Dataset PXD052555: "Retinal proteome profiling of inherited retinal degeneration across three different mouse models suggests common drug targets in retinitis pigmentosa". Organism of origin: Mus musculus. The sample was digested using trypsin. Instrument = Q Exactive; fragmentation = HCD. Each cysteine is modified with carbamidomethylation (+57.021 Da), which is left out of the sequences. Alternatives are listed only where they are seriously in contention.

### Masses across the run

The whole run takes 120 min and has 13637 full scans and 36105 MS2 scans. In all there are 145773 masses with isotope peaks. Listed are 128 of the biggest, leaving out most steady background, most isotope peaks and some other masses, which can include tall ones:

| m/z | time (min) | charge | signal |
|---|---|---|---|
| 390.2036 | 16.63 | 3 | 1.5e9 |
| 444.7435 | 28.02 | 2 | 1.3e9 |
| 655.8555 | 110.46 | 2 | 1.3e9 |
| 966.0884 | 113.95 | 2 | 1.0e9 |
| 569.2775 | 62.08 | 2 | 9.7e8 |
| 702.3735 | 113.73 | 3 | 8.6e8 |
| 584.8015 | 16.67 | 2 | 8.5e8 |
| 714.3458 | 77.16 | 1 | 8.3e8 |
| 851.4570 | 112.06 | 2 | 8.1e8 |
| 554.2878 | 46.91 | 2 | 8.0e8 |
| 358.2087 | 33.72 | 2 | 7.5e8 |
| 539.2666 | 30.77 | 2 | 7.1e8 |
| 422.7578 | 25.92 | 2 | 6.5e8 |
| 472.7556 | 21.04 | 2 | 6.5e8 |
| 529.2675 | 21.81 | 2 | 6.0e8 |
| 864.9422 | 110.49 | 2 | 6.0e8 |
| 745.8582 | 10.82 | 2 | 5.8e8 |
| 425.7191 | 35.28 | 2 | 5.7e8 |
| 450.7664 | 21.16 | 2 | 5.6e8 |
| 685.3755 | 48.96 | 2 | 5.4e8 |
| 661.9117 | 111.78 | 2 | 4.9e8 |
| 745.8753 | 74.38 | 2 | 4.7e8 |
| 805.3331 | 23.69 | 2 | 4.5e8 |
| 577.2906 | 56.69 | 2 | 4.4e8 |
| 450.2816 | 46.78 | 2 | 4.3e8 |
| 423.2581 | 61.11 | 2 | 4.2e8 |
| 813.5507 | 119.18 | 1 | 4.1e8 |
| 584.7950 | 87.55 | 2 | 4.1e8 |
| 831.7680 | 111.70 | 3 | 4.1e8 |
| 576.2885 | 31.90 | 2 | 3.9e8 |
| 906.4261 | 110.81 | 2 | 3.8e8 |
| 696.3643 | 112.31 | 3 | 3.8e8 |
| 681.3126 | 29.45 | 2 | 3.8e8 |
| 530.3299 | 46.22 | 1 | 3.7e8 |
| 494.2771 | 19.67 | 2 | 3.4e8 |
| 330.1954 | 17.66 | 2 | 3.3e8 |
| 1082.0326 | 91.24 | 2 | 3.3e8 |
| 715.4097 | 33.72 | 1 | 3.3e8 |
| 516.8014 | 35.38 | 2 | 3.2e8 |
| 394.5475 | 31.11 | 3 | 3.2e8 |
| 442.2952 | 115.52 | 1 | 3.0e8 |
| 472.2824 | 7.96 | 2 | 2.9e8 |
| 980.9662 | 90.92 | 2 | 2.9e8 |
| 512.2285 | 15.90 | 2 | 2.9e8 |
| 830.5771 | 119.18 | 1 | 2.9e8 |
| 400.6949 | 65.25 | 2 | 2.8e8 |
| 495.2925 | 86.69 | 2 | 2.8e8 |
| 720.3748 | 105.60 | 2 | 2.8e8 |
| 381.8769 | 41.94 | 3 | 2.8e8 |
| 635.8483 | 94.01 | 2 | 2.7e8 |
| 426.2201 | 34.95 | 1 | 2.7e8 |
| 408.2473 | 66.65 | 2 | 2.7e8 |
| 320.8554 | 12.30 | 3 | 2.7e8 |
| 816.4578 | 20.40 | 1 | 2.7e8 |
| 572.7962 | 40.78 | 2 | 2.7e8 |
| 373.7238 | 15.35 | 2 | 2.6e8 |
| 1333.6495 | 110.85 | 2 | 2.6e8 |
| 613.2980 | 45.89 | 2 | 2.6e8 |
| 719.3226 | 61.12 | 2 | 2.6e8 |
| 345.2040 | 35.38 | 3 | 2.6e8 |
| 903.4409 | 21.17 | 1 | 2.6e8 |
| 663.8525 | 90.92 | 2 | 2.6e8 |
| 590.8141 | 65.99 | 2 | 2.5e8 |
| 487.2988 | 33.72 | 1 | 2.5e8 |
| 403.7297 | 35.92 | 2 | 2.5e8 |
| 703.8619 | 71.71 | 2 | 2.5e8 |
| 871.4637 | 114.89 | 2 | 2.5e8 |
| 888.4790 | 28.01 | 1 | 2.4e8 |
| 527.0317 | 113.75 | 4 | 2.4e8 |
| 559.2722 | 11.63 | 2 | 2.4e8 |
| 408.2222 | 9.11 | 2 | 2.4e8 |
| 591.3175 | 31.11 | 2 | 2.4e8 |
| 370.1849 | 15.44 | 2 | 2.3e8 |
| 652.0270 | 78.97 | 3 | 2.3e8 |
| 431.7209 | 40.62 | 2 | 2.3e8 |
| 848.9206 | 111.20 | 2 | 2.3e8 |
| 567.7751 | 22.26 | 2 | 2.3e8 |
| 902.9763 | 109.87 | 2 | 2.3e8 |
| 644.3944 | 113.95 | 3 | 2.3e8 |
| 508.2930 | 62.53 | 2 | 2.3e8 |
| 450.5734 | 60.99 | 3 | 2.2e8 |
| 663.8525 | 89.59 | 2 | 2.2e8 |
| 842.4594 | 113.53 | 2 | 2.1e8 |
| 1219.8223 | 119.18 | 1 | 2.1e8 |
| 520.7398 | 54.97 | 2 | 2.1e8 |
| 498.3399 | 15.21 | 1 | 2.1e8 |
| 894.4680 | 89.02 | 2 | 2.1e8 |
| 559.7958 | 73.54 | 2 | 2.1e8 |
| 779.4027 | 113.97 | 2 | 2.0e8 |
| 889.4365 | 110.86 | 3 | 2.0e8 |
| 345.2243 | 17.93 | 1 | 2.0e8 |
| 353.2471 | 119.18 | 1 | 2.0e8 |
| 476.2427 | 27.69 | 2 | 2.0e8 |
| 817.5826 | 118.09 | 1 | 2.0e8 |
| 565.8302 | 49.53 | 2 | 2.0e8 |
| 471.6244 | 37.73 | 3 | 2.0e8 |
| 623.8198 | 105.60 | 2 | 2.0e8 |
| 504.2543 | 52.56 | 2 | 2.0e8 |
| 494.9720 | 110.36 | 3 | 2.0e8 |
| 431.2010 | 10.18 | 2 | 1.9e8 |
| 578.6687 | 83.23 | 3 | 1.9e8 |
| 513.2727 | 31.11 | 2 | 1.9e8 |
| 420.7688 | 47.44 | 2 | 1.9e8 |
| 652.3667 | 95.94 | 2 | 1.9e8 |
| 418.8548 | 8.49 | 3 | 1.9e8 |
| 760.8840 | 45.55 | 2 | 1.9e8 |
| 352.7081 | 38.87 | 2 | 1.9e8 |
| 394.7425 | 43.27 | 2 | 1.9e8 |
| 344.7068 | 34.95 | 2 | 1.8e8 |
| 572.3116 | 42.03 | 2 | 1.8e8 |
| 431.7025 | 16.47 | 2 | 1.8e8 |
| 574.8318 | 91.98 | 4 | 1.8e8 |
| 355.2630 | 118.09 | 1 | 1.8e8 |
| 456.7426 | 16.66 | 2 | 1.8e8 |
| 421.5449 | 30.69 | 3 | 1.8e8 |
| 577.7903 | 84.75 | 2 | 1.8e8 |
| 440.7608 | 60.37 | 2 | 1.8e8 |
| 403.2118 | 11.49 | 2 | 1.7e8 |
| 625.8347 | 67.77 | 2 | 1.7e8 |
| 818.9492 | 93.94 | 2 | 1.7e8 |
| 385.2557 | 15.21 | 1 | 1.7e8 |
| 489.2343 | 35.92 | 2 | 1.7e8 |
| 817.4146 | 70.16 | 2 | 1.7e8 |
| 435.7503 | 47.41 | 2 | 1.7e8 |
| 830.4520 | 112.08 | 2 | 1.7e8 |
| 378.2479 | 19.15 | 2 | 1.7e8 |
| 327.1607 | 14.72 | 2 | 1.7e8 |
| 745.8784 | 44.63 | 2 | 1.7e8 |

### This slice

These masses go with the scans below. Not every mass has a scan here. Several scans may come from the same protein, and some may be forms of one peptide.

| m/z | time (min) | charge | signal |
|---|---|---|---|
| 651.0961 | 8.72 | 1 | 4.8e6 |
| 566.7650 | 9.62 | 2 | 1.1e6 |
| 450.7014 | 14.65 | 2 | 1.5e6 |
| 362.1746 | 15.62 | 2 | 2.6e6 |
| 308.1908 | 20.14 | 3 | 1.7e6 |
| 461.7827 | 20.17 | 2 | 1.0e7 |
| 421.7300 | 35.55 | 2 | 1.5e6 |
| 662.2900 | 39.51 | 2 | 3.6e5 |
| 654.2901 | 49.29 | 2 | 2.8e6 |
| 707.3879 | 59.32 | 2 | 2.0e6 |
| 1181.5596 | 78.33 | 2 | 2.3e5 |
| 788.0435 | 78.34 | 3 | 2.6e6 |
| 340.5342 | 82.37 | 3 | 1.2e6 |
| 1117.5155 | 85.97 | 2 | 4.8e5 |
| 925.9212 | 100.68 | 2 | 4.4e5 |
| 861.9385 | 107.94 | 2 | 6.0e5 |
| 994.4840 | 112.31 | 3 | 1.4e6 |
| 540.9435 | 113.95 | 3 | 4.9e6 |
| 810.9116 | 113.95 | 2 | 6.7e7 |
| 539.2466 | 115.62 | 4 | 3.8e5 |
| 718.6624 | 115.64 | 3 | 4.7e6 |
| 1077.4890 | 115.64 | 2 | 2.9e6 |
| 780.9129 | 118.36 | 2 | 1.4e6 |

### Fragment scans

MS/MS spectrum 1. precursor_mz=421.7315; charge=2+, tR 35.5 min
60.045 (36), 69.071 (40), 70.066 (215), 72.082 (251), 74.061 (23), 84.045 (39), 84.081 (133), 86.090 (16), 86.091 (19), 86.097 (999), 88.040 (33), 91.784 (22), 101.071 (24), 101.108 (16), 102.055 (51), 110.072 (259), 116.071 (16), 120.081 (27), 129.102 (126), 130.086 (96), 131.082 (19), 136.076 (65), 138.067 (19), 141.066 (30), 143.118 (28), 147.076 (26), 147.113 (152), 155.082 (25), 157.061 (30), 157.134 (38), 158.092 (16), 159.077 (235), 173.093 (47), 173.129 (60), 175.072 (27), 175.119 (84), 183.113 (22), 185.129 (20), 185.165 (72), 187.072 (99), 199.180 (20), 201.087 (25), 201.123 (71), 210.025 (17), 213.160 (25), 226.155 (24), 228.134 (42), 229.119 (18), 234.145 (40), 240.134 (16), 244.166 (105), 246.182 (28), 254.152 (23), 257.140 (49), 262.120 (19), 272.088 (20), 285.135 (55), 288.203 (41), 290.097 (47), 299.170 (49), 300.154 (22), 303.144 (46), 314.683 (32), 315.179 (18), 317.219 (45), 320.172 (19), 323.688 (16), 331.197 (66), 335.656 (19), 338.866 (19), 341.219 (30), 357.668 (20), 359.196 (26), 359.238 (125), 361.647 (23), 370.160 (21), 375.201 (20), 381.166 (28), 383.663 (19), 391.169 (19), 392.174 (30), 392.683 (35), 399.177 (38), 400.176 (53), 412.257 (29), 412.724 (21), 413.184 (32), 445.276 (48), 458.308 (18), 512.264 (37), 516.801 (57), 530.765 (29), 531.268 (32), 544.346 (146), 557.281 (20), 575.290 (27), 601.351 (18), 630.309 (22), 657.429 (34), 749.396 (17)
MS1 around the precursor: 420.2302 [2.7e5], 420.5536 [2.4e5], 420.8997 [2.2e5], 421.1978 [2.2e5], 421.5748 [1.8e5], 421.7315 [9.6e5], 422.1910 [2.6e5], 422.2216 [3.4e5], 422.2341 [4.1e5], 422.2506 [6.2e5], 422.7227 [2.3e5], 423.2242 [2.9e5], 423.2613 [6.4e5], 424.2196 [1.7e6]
Top candidate: HFNLPSK
How sure: secure, 99%
Protein: TBC1 domain family member 24 (Tbc1d24, Q3UUG6)
Fragment annotation: 147.11 y1, 234.15 y2, 331.20 y3, 285.14 b2, 399.18 b3, 512.26 b4, 129.10 y1-18, 130.09 y1-17, 381.17 b3-18, 257.14 a2, 412.72 parent-18^2, 375.20 internal-FNL, 60.05 immonium S, 70.07 immonium P, 84.08 immonium K-17, 86.10 immonium L/I, 101.11 immonium K, 110.07 immonium H, 120.08 immonium F
Probably mixed in: DAIVQAVK, charge 2, m/z 422.25; its peaks: 187.07 b2, 246.18 y2, 300.15 b3, 317.22 y3, 445.28 y4, 544.35 y5, 657.43 y6

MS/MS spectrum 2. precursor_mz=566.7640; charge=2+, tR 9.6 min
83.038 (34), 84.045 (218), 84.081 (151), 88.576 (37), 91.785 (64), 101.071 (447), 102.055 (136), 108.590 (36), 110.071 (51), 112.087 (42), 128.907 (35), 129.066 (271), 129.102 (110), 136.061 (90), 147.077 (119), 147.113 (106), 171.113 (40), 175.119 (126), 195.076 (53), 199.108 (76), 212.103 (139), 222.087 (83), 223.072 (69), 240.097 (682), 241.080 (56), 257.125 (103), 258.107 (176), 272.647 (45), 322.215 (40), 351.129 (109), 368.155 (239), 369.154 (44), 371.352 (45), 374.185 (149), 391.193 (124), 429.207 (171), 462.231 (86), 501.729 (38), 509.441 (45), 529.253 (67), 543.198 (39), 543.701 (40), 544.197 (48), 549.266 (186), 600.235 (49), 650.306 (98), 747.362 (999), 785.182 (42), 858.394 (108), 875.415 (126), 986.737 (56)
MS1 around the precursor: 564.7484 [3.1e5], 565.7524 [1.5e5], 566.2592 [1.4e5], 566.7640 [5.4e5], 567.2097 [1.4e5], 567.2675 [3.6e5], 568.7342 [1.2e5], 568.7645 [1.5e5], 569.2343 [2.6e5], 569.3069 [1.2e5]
Top candidate: EQQPTSASER
How sure: secure, 99%
Protein: Nucleoprotein TPR (Tpr, F6ZDS4)
Fragment annotation: 175.12 y1, 391.19 y3, 462.23 y4, 549.27 y5, 650.31 y6, 747.36 y7, 374.19 y7^2, 875.42 y8, 258.11 b2, 858.39 y8-17, 429.21 y8-18^2, 240.10 b2-18, 241.08 b2-17, 368.16 b3-18, 102.06 a1, 171.11 internal-PT-28, 199.11 internal-PT, 257.13 internal-QQ, 84.05 immonium E-18, 101.07 immonium Q, 112.09 immonium R-17

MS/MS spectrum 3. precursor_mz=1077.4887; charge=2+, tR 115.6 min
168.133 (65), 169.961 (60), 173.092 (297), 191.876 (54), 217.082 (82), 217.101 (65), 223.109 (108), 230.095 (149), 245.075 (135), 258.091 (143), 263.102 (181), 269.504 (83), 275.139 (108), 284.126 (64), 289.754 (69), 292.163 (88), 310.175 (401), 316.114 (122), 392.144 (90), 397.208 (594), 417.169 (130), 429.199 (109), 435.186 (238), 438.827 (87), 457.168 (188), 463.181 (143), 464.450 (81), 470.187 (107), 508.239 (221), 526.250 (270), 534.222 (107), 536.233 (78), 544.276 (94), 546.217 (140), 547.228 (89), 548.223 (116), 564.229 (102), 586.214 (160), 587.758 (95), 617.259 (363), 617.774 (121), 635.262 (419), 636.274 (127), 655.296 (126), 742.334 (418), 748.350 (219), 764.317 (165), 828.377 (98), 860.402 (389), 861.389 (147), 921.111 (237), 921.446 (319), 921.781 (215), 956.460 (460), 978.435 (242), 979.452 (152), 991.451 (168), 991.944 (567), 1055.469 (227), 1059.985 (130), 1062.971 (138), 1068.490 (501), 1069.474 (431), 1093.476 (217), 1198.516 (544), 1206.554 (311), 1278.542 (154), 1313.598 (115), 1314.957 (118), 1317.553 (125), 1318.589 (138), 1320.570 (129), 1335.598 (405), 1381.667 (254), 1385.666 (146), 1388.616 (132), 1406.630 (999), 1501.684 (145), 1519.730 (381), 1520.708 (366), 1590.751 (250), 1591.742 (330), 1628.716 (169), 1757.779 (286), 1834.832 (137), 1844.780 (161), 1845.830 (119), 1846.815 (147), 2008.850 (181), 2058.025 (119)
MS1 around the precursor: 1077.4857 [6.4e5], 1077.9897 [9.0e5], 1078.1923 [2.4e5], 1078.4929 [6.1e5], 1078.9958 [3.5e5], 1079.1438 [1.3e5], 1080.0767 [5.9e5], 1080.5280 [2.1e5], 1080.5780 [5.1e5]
Top candidate: TAFDEAIAELDTLSEESYK with a sodium ion in place of a proton (+21.982 Da); the site is not settled
How sure: probable, 90%
Protein: 14-3-3 protein zeta/delta (Ywhaz, P63101)
Fragment annotation: 310.18 y2, 397.21 y3, 526.25 y4, 655.30 y5, 742.33 y6, 956.46 y8, 1093.48 y9, 547.23 y9^2, 1206.55 y10, 1335.60 y11, 1406.63 y12, 1519.73 y13, 1590.75 y14, 860.40 y15^2, 1834.83 y16, 991.45 y17^2, 173.09 b2, 435.19 b4, 564.23 b5, 635.26 b6, 748.35 b7, 1198.52 b11, 1628.72 b15, 1757.78 b16, 1844.78 b17, 508.24 y4-18, 1318.59 y11-17, 1388.62 y12-18, 1501.68 y13-18, 417.17 b4-18, 546.22 b5-18, 617.26 b6-18, 292.16 a3, 536.23 a5, 1068.49 parent-18^2, 217.08 internal-SE, 245.08 internal-DE, 263.10 internal-FD, 316.11 internal-DEA, 392.14 internal-FDE, 429.20 internal-DEAI, 463.18 internal-AFDE, 1591.74 y14 M+1

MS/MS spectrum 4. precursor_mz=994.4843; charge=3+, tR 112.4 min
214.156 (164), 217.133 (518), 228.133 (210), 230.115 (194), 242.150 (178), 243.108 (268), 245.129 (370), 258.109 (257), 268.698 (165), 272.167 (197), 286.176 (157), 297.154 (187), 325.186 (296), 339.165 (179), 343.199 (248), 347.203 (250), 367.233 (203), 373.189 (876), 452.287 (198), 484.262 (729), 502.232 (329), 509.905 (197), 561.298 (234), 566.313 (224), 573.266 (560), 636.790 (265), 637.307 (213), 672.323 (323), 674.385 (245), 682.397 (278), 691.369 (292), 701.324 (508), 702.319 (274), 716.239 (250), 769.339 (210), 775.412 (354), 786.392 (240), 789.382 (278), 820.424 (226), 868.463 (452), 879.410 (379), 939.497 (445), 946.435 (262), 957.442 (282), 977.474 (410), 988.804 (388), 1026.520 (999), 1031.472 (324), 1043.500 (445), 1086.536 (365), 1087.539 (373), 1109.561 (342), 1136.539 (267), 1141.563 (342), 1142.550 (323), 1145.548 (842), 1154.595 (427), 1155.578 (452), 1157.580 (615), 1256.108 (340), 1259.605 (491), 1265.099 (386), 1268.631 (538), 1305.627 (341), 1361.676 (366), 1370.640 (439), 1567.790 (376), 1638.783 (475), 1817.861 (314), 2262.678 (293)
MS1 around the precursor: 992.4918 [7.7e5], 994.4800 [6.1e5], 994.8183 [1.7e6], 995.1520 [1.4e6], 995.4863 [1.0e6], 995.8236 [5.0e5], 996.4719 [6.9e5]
Top candidate: PFQEAQSELNQAAADLNQSAGEVVHATR
How sure: secure, 99%
Protein: Talin-2 (Tln2, Q71LX4)
Fragment annotation: 347.20 y3, 484.26 y4, 682.40 y6, 868.46 y8, 939.50 y9, 1026.52 y10, 1154.60 y11, 1268.63 y12, 691.37 y13^2, 1567.79 y15, 245.13 b2, 373.19 b3, 502.23 b4, 573.27 b5, 701.32 b6, 566.31 y5-17, 217.13 a2, 988.80 parent-17^3, 258.11 internal-AAD

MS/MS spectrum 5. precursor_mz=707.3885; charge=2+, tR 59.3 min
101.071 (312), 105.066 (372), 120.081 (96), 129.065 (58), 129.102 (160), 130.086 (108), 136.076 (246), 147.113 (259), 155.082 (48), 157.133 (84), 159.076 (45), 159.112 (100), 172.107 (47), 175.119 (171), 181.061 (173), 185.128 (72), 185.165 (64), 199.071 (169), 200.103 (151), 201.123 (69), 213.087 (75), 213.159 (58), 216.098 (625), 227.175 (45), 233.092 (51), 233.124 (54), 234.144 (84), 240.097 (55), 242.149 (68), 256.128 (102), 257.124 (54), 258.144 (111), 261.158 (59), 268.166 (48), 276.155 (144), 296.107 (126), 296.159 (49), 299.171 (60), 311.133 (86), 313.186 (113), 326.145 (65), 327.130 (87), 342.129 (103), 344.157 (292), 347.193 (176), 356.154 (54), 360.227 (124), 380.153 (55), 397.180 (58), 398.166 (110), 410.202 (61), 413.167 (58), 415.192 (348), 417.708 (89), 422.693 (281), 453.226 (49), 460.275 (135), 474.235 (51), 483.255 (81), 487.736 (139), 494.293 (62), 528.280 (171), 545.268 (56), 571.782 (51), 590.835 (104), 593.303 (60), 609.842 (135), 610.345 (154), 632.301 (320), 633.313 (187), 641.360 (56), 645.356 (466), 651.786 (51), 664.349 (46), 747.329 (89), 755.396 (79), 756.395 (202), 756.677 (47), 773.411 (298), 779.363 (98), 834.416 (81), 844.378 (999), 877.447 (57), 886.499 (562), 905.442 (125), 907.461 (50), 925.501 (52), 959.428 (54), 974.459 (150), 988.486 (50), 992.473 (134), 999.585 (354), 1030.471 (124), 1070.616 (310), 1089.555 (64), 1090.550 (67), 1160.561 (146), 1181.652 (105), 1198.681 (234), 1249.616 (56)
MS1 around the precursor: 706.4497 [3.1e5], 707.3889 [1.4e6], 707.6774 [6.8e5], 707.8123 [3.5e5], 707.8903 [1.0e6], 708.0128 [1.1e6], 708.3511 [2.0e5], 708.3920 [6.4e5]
Top candidate: SQQALLQGQLAEK
How sure: secure, 99%
Protein: General vesicular transport factor p115 (Uso1, Q9Z1Z0)
Fragment annotation: 147.11 y1, 276.16 y2, 347.19 y3, 460.28 y4, 645.36 y6, 773.41 y7, 886.50 y8, 999.59 y9, 1070.62 y10, 1198.68 y11, 216.10 b2, 344.16 b3, 415.19 b4, 528.28 b5, 641.36 b6, 129.10 y1-18, 130.09 y1-17, 258.14 y2-18, 755.40 y7-18, 756.40 y7-17, 1181.65 y11-17, 590.84 y11-18^2, 199.07 b2-17, 326.15 b3-18, 327.13 b3-17, 397.18 b4-18, 398.17 b4-17, 172.11 internal-QA-28, 200.10 internal-QA, 227.18 internal-LL, 242.15 internal-LQ, 257.12 internal-QQ, 299.17 internal-LQG, 313.19 internal-QAL, 101.07 immonium Q
Probably mixed in: ALRTDYNASVSVPDSSGPER, charge 3, m/z 707.68; its peaks: 175.12 y1, 185.13 b2, 545.27 y5, 632.30 y6, 747.33 y7, 844.38 y8, 905.44 b8, 992.47 b9

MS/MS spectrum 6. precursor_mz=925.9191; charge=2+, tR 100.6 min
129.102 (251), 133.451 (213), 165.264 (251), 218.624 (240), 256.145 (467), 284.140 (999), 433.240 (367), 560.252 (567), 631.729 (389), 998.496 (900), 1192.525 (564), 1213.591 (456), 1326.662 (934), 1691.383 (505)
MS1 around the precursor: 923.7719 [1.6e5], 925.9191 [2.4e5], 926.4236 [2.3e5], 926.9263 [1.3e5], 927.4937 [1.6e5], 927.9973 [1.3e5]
Top candidate: PWFEVGEENSGWSAQK
How sure: probable, 90%
Protein: General vesicular transport factor p115 (Uso1, Q9Z1Z0)
Fragment annotation: 433.24 y4, 1192.53 y11, 284.14 b2, 560.25 b4, 129.10 y1-18, 256.15 a2

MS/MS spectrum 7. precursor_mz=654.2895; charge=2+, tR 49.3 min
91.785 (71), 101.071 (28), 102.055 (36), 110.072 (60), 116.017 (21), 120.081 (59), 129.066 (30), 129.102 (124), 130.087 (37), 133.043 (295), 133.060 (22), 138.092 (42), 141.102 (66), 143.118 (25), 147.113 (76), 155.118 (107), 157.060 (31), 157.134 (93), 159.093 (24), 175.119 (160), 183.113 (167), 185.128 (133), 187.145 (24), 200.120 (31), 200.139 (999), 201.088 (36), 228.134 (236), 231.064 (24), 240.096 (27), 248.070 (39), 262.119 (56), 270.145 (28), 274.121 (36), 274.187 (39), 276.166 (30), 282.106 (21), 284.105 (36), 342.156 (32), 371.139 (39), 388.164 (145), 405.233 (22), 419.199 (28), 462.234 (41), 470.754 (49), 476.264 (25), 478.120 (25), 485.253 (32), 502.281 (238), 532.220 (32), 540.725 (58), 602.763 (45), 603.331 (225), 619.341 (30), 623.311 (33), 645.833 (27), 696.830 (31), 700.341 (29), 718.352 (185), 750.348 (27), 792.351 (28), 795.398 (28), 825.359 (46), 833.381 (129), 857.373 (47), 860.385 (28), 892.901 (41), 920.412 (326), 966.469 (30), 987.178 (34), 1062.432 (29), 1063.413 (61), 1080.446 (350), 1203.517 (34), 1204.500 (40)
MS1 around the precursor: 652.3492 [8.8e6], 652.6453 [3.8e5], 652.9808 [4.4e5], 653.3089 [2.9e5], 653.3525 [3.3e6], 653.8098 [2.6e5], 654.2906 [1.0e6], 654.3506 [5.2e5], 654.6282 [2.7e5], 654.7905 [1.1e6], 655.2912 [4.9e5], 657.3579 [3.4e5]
Top candidate: NLCSDDTPMVR
How sure: secure, 99%
Protein: Serine/threonine-protein phosphatase 2A 65 kDa regulatory subunit A alpha isoform (Ppp2r1a, Q76MZ3)
Fragment annotation: 175.12 y1, 274.19 y2, 502.28 y4, 603.33 y5, 718.35 y6, 833.38 y7, 920.41 y8, 1080.45 y9, 540.73 y9^2, 228.13 b2, 388.16 b3, 485.25 y4-17, 700.34 y6-18, 1062.43 y9-18, 1063.41 y9-17, 371.14 b3-17, 200.14 a2, 248.07 internal-CS, 274.12 internal-LC, 478.12 internal-CSDD, 133.04 immonium C(cam)

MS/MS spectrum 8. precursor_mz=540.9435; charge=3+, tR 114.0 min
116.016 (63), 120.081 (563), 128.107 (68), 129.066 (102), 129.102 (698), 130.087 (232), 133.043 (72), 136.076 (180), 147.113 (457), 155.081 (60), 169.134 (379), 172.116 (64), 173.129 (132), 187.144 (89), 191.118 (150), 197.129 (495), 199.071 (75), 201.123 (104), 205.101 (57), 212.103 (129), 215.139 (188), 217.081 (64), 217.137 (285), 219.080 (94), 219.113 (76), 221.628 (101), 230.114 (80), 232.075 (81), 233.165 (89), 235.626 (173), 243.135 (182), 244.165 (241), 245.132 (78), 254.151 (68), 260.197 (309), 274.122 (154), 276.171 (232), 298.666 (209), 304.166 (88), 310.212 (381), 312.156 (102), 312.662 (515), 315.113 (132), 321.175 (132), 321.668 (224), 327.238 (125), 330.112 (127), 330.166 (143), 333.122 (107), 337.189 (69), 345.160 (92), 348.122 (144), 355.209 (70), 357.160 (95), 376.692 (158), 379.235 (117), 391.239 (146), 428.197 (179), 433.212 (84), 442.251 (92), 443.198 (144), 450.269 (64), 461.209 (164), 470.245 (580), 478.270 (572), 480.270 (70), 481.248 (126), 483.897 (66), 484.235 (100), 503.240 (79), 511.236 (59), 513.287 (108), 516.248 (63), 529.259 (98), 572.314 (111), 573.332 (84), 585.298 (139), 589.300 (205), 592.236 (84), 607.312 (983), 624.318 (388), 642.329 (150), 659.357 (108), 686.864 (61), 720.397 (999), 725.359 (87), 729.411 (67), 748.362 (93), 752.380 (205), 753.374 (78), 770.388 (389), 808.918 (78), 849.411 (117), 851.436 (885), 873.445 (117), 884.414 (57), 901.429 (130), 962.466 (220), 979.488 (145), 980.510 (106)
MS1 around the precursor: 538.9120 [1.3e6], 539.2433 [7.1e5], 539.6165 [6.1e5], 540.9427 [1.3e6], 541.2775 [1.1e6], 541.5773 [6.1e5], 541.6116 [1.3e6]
Top candidate: ELSNAKEELELM[+15.9949]AK
How sure: probable, 95%
Protein: Myomegalin (Pde4dip, Q80YT7)
Fragment annotation: 147.11 y1, 478.27 y4, 607.31 y5, 720.40 y6, 243.14 b2, 330.17 b3, 901.43 b8, 129.10 y1-18, 130.09 y1-17, 201.12 y2-17, 312.16 b3-18, 215.14 a2, 461.21 internal-ELM[+15.9949]A
Probably mixed in: PVICATQMLESMIK, charge 3, m/z 540.94; its peaks: 197.13 b2, 260.20 y2, 310.21 b3, 391.24 y3, 470.25 b4, 642.33 b6, 770.39 b7, 851.44 y7

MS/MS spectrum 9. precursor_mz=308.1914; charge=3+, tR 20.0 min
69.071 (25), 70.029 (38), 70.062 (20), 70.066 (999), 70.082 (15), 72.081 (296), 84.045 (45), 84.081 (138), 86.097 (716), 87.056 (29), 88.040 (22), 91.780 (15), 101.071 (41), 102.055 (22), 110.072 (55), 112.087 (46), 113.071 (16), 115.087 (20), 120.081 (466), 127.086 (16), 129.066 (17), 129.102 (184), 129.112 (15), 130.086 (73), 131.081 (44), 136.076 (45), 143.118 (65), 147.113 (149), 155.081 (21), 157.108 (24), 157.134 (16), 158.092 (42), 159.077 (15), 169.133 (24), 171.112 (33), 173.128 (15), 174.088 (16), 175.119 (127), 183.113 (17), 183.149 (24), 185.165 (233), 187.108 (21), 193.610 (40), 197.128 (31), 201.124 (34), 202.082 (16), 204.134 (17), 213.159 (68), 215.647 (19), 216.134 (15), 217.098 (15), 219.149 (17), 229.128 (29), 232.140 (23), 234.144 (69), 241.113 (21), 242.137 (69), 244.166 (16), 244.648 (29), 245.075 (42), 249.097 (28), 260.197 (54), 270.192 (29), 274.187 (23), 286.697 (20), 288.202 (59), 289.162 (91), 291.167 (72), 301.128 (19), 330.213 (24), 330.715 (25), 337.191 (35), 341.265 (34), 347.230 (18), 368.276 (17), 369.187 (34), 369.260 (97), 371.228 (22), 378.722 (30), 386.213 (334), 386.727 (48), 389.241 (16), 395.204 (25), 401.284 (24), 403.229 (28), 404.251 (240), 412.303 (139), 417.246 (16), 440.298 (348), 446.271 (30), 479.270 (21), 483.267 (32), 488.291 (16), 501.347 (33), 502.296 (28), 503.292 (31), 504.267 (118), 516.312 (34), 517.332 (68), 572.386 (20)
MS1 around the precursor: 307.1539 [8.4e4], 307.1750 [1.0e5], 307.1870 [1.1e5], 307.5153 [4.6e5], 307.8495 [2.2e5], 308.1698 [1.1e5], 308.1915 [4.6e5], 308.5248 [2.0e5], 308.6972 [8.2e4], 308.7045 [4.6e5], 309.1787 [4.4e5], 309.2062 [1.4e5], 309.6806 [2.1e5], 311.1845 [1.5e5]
Top candidate: RIVAPPGGR
How sure: secure, 99%
Protein: Dihydropyrimidinase-related protein 2 (Dpysl2, O08553) (or a close relative)
Fragment annotation: 175.12 y1, 232.14 y2, 289.16 y3, 386.21 y4, 193.61 y4^2, 483.27 y5, 242.14 y5^2, 270.19 b2, 369.26 b3, 440.30 b4, 157.11 y1-18, 158.09 y1-17, 369.19 y4-17, 127.09 b2-17^2, 129.11 a1, 341.27 a3, 412.30 a4, 143.12 internal-VA-28, 155.08 internal-PG, 171.11 internal-VA, 185.17 internal-IV-28, 213.16 internal-IV, 70.07 immonium P, 72.08 immonium V, 86.10 immonium L/I, 112.09 immonium R-17

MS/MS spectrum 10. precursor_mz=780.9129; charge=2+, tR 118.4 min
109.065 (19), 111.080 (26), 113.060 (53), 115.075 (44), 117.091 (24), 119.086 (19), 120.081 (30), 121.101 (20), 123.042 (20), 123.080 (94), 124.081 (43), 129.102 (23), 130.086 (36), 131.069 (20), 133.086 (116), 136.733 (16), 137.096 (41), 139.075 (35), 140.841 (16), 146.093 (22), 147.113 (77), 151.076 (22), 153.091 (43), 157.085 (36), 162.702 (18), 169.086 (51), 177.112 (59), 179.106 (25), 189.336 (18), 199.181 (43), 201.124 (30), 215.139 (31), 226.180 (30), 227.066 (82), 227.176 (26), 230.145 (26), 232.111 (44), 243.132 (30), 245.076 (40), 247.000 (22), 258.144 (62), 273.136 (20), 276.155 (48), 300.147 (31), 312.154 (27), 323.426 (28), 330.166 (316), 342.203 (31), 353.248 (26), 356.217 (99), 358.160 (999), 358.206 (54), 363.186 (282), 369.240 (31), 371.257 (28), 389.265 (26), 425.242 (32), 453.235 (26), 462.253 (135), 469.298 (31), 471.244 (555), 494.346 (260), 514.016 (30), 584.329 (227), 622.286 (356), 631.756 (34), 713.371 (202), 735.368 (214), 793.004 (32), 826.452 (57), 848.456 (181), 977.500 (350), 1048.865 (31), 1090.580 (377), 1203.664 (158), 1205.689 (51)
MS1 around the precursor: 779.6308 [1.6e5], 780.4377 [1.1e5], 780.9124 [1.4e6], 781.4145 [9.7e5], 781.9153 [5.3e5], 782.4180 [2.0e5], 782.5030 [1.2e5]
Top candidate: [+42.0106]-SDILLELLCVSEK
How sure: secure, 99%
Protein: Inositol polyphosphate 1-phosphatase (Inpp1, P49442)
Fragment annotation: 147.11 y1, 276.16 y2, 363.19 y3, 462.25 y4, 622.29 y5, 735.37 y6, 848.46 y7, 977.50 y8, 1090.58 y9, 1203.66 y10, 245.08 b2, 358.16 b3, 471.24 b4, 584.33 b5, 713.37 b6, 826.45 b7, 129.10 y1-18, 130.09 y1-17, 258.14 y2-18, 227.07 b2-18, 453.24 b4-18, 330.17 a3, 199.18 internal-IL-28, 215.14 internal-LE-28, 227.18 internal-IL, 243.13 internal-LE, 342.20 internal-DIL, 356.22 internal-LLE

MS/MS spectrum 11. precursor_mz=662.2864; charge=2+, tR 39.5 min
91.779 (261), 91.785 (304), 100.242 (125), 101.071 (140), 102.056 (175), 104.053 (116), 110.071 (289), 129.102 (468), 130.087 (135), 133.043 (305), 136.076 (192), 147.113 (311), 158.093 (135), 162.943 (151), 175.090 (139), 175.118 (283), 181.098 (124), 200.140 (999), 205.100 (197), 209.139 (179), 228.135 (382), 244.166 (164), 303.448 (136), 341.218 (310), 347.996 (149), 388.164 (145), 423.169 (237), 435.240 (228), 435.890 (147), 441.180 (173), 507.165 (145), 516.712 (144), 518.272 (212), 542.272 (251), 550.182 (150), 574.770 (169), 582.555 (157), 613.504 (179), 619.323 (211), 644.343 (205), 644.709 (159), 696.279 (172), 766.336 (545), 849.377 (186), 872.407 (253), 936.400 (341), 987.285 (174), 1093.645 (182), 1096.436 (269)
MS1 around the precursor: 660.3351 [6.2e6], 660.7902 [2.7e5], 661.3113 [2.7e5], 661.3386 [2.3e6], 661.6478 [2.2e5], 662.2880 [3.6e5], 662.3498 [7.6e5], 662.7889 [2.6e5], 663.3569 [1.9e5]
Against scan 7, the neutral mass is about 15.99 Da heavier. Recurring here: scan 7's b2, b3 and y1. Shifted by that mass: that scan's y4 to 518.27, y5 to 619.32, y7 to 849.38, y8 to 936.40, y9 to 1096.44.
Top candidate: NLCSDDTPM[+15.9949]VR
How sure: secure, 99%
Protein: Serine/threonine-protein phosphatase 2A 65 kDa regulatory subunit A alpha isoform (Ppp2r1a, Q76MZ3)
Fragment annotation: 175.12 y1, 518.27 y4, 619.32 y5, 849.38 y7, 936.40 y8, 1096.44 y9, 228.14 b2, 388.16 b3, 158.09 y1-17, 872.41 y8-64, 200.14 a2, 104.05 immonium M, 133.04 immonium C(cam)

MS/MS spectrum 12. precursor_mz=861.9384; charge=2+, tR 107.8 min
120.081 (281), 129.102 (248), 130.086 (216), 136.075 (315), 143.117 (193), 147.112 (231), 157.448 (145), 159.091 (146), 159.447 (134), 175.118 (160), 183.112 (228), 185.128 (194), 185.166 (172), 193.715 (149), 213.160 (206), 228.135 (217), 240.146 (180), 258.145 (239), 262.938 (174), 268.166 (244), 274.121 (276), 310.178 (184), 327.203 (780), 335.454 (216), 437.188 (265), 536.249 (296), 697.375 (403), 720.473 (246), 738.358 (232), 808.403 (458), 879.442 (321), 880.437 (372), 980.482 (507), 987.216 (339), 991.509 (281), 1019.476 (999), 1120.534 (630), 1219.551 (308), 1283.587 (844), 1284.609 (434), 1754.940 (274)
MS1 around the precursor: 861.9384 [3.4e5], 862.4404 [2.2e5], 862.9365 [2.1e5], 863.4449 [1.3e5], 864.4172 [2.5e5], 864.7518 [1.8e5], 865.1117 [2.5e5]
Top candidate: VLNLYTPVNEFEER
How sure: probable, 90%
Protein: Unconventional myosin-Va (Myo5a, Q99104)
Fragment annotation: 175.12 y1, 1019.48 y8, 1120.53 y9, 1283.59 y10, 213.16 b2, 327.20 b3, 310.18 b3-17, 185.17 a2, 120.08 immonium F, 136.08 immonium Y

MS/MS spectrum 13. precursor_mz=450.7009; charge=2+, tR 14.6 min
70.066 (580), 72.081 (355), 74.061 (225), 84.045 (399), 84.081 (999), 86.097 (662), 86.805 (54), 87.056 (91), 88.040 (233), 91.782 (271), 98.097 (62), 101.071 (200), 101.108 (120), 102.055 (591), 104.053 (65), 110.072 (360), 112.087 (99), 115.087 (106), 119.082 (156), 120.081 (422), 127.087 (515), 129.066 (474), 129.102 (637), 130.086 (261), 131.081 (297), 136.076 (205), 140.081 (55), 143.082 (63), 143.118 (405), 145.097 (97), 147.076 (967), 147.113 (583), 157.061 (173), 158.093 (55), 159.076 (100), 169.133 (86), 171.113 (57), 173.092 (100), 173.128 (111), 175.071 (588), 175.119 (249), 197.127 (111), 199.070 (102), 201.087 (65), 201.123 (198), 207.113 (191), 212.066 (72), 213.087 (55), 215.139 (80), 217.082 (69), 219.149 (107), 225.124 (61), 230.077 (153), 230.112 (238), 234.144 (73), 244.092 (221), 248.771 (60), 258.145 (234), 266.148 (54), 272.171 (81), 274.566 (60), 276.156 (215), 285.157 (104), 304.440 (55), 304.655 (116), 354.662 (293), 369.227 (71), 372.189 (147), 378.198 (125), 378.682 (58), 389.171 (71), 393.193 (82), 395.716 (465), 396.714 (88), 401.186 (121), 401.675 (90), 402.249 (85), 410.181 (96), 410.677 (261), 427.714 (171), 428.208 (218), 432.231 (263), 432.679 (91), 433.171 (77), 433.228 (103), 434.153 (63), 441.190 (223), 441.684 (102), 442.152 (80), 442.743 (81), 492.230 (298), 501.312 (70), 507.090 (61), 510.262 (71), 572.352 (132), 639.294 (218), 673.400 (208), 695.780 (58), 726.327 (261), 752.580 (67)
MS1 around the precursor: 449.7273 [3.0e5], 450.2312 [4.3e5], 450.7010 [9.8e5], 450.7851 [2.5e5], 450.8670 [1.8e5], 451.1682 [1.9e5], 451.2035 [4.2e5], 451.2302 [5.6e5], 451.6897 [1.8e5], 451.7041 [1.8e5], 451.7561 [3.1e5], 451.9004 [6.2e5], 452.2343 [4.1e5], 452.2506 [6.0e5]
Top candidate: SSSFSEEK
How sure: secure, 99%
Protein: Apoptotic chromatin condensation inducer in the nucleus (Acin1, Q9JIX8)
Fragment annotation: 147.11 y1, 276.16 y2, 492.23 y4, 639.29 y5, 726.33 y6, 175.07 b2, 129.10 y1-18, 130.09 y1-17, 258.15 y2-18, 354.66 y6-18^2, 157.06 b2-18, 244.09 b3-18, 147.08 a2, 84.05 immonium E-18, 84.08 immonium K-17, 101.11 immonium K, 102.06 immonium E, 120.08 immonium F

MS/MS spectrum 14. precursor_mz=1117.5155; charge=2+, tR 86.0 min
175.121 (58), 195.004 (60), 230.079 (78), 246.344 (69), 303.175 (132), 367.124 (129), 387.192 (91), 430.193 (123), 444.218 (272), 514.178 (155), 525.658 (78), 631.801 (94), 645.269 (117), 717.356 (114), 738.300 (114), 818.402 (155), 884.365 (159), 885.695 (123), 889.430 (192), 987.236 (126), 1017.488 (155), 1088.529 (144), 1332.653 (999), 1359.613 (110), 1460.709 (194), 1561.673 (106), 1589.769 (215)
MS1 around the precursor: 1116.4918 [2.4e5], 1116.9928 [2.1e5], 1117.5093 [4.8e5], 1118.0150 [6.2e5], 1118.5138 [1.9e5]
Top candidate: EEGSELEQPFAQATSSVGPDR
How sure: secure, 99%
Protein: Scaffold attachment factor B1 (Safb, D3YXK2) (or a close relative)
Fragment annotation: 175.12 y1, 387.19 y3, 444.22 y4, 717.36 y7, 818.40 y8, 889.43 y9, 1017.49 y10, 1088.53 y11, 1332.65 y13, 1460.71 y14, 1589.77 y15, 645.27 b6, 514.18 b5-18, 884.37 b8-18

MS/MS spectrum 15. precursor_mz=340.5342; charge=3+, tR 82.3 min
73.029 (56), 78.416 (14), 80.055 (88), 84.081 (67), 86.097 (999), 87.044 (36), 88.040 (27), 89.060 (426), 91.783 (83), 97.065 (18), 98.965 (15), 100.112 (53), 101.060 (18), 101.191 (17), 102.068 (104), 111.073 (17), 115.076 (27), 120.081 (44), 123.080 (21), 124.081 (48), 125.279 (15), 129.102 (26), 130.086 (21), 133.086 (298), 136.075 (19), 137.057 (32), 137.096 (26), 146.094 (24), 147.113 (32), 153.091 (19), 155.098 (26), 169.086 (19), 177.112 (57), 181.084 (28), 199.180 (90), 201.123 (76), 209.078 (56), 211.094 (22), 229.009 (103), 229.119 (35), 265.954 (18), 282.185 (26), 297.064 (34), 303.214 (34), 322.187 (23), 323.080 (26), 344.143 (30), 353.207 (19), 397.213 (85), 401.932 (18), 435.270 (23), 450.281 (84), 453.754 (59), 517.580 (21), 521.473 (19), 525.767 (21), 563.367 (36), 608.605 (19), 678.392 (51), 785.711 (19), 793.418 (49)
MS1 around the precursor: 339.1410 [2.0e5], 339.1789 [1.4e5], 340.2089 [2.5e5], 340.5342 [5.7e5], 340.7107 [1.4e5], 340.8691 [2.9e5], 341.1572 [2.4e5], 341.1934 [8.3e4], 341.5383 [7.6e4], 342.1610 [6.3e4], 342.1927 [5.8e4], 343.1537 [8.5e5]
Top candidate: LLDDLFRK
How sure: secure, 99%
Protein: Apoptotic chromatin condensation inducer in the nucleus (Acin1, Q9JIX8)
Fragment annotation: 147.11 y1, 303.21 y2, 450.28 y3, 563.37 y4, 282.19 y4^2, 678.39 y5, 793.42 y6, 397.21 y6^2, 453.75 y7^2, 129.10 y1-18, 130.09 y1-17, 199.18 a2, 201.12 internal-LD-28, 229.12 internal-LD, 344.14 internal-LDD, 84.08 immonium K-17, 86.10 immonium L/I, 88.04 immonium D, 120.08 immonium F

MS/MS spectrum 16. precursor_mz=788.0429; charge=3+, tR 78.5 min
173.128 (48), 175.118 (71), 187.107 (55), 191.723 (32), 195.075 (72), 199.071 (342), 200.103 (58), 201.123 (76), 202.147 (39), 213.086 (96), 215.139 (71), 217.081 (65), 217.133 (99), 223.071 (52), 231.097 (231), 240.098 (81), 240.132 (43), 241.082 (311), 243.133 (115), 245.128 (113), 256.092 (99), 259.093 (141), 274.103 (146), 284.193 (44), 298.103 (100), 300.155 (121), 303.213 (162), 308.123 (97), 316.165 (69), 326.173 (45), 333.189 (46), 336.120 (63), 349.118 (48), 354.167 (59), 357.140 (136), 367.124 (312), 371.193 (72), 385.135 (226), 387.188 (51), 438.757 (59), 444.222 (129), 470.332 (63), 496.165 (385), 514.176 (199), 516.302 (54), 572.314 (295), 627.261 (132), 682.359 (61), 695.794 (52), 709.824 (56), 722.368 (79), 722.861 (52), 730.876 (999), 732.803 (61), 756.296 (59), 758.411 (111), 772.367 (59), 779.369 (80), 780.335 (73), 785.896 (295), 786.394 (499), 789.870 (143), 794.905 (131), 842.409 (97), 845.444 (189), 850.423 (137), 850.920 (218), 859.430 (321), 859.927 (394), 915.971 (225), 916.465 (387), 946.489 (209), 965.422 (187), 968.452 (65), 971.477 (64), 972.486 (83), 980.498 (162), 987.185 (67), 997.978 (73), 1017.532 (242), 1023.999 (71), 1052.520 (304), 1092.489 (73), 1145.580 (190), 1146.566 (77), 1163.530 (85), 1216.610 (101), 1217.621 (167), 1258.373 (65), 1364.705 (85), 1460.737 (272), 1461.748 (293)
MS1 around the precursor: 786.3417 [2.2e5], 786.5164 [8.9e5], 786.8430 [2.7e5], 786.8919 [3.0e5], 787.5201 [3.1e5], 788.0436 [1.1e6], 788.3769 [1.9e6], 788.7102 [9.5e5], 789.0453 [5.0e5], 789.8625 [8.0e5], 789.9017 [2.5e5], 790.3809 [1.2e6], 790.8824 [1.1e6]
Compared with scan 14, this peptide measures about 128.09 Da heavier. Moved by the same mass: scan 14's y1 to 303.21 (y2 here), y4 to 572.31 (y5 here), y7 to 845.44 (y8 here), y8 to 946.49 (y9 here), y9 to 1017.53 (y10 here).
Top candidate: EEGSELEQPFAQATSSVGPDRK
How sure: secure, 99%
Protein: Scaffold attachment factor B1 (Safb, D3YXK2) (or a close relative)
Fragment annotation: 303.21 y2, 572.31 y5, 758.41 y7, 845.44 y8, 946.49 y9, 1017.53 y10, 1145.58 y11, 1216.61 y12, 682.36 y13^2, 1460.74 y14, 730.88 y14^2, 794.91 y15^2, 859.43 y16^2, 915.97 y17^2, 980.50 y18^2, 1024.00 y19^2, 1052.52 y20^2, 259.09 b2, 371.19 y7-17^2, 722.37 y14-17^2, 785.90 y15-18^2, 786.39 y15-17^2, 850.42 y16-18^2, 850.92 y16-17^2, 971.48 y18-18^2, 241.08 b2-18, 298.10 b3-18, 385.14 b4-18, 514.18 b5-18, 627.26 b6-18, 756.30 b7-18, 231.10 a2, 187.11 internal-SV, 199.07 internal-SE-18, 200.10 internal-AQ, 213.09 internal-PD, 215.14 internal-EL-28, 217.08 internal-SE, 217.13 internal-PF-28, 243.13 internal-EL, 245.13 internal-PF, 256.09 internal-EGS-18, 274.10 internal-EGS, 316.17 internal-PFA, 387.19 internal-GSEL, 444.22 internal-QPFA, 859.93 y16^2 M+1, 916.47 y17^2 M+1, 1461.75 y14 M+1

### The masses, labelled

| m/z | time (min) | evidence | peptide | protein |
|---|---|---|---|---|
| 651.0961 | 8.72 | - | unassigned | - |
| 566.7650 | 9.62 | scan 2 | EQQPTSASER | Tpr |
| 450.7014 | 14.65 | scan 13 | SSSFSEEK | Acin1 |
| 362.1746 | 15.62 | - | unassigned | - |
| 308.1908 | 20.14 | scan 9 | RIVAPPGGR | Dpysl2 (or a close relative) |
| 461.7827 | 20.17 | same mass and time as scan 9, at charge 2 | RIVAPPGGR | Dpysl2 (or a close relative) |
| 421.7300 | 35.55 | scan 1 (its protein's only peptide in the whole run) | HFNLPSK | Tbc1d24 (rests on one peptide) |
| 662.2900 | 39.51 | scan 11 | NLCSDDTPM[+15.9949]VR | Ppp2r1a |
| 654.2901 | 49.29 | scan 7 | NLCSDDTPMVR | Ppp2r1a |
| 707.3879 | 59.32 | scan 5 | SQQALLQGQLAEK | Uso1 |
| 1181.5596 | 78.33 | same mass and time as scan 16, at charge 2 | EEGSELEQPFAQATSSVGPDRK | Safb (or a close relative) |
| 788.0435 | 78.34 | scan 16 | EEGSELEQPFAQATSSVGPDRK | Safb (or a close relative) |
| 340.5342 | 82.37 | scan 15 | LLDDLFRK | Acin1 |
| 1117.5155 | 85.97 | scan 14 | EEGSELEQPFAQATSSVGPDR | Safb (or a close relative) |
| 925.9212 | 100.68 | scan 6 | PWFEVGEENSGWSAQK | Uso1 |
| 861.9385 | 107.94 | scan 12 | VLNLYTPVNEFEER | Myo5a |
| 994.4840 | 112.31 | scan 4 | PFQEAQSELNQAAADLNQSAGEVVHATR | Tln2 |
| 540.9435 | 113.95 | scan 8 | ELSNAKEELELM[+15.9949]AK | Pde4dip |
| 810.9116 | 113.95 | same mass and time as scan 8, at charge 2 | ELSNAKEELELM[+15.9949]AK | Pde4dip |
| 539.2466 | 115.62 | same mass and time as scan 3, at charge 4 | TAFDEAIAELDTLSEESYK plus a sodium ion in place of a proton (+21.982 Da), site not determined | Ywhaz |
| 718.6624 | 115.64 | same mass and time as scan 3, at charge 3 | TAFDEAIAELDTLSEESYK with a sodium ion in place of a proton (+21.982 Da); the site is not settled | Ywhaz |
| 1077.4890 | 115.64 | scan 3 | TAFDEAIAELDTLSEESYK plus a sodium ion in place of a proton (+21.982 Da), site not determined | Ywhaz |
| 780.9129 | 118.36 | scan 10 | [+42.0106]-SDILLELLCVSEK | Inpp1 |

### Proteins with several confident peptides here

- Scans 5 and 6: 2 peptides of General vesicular transport factor p115 (Uso1, Q9Z1Z0). These scans cover residues 261-276 and 744-756 of its 959 residues.
- Scans 13 and 15: 2 peptides of Apoptotic chromatin condensation inducer in the nucleus (Acin1, Q9JIX8). These scans cover residues 206-213 and 1209-1216 of its 1338 residues.
- Scans 14 and 16: 2 peptides of Scaffold attachment factor B1 (Safb, D3YXK2). These scans cover residues 232-253 of its 937 residues. Each could also come from a close relative.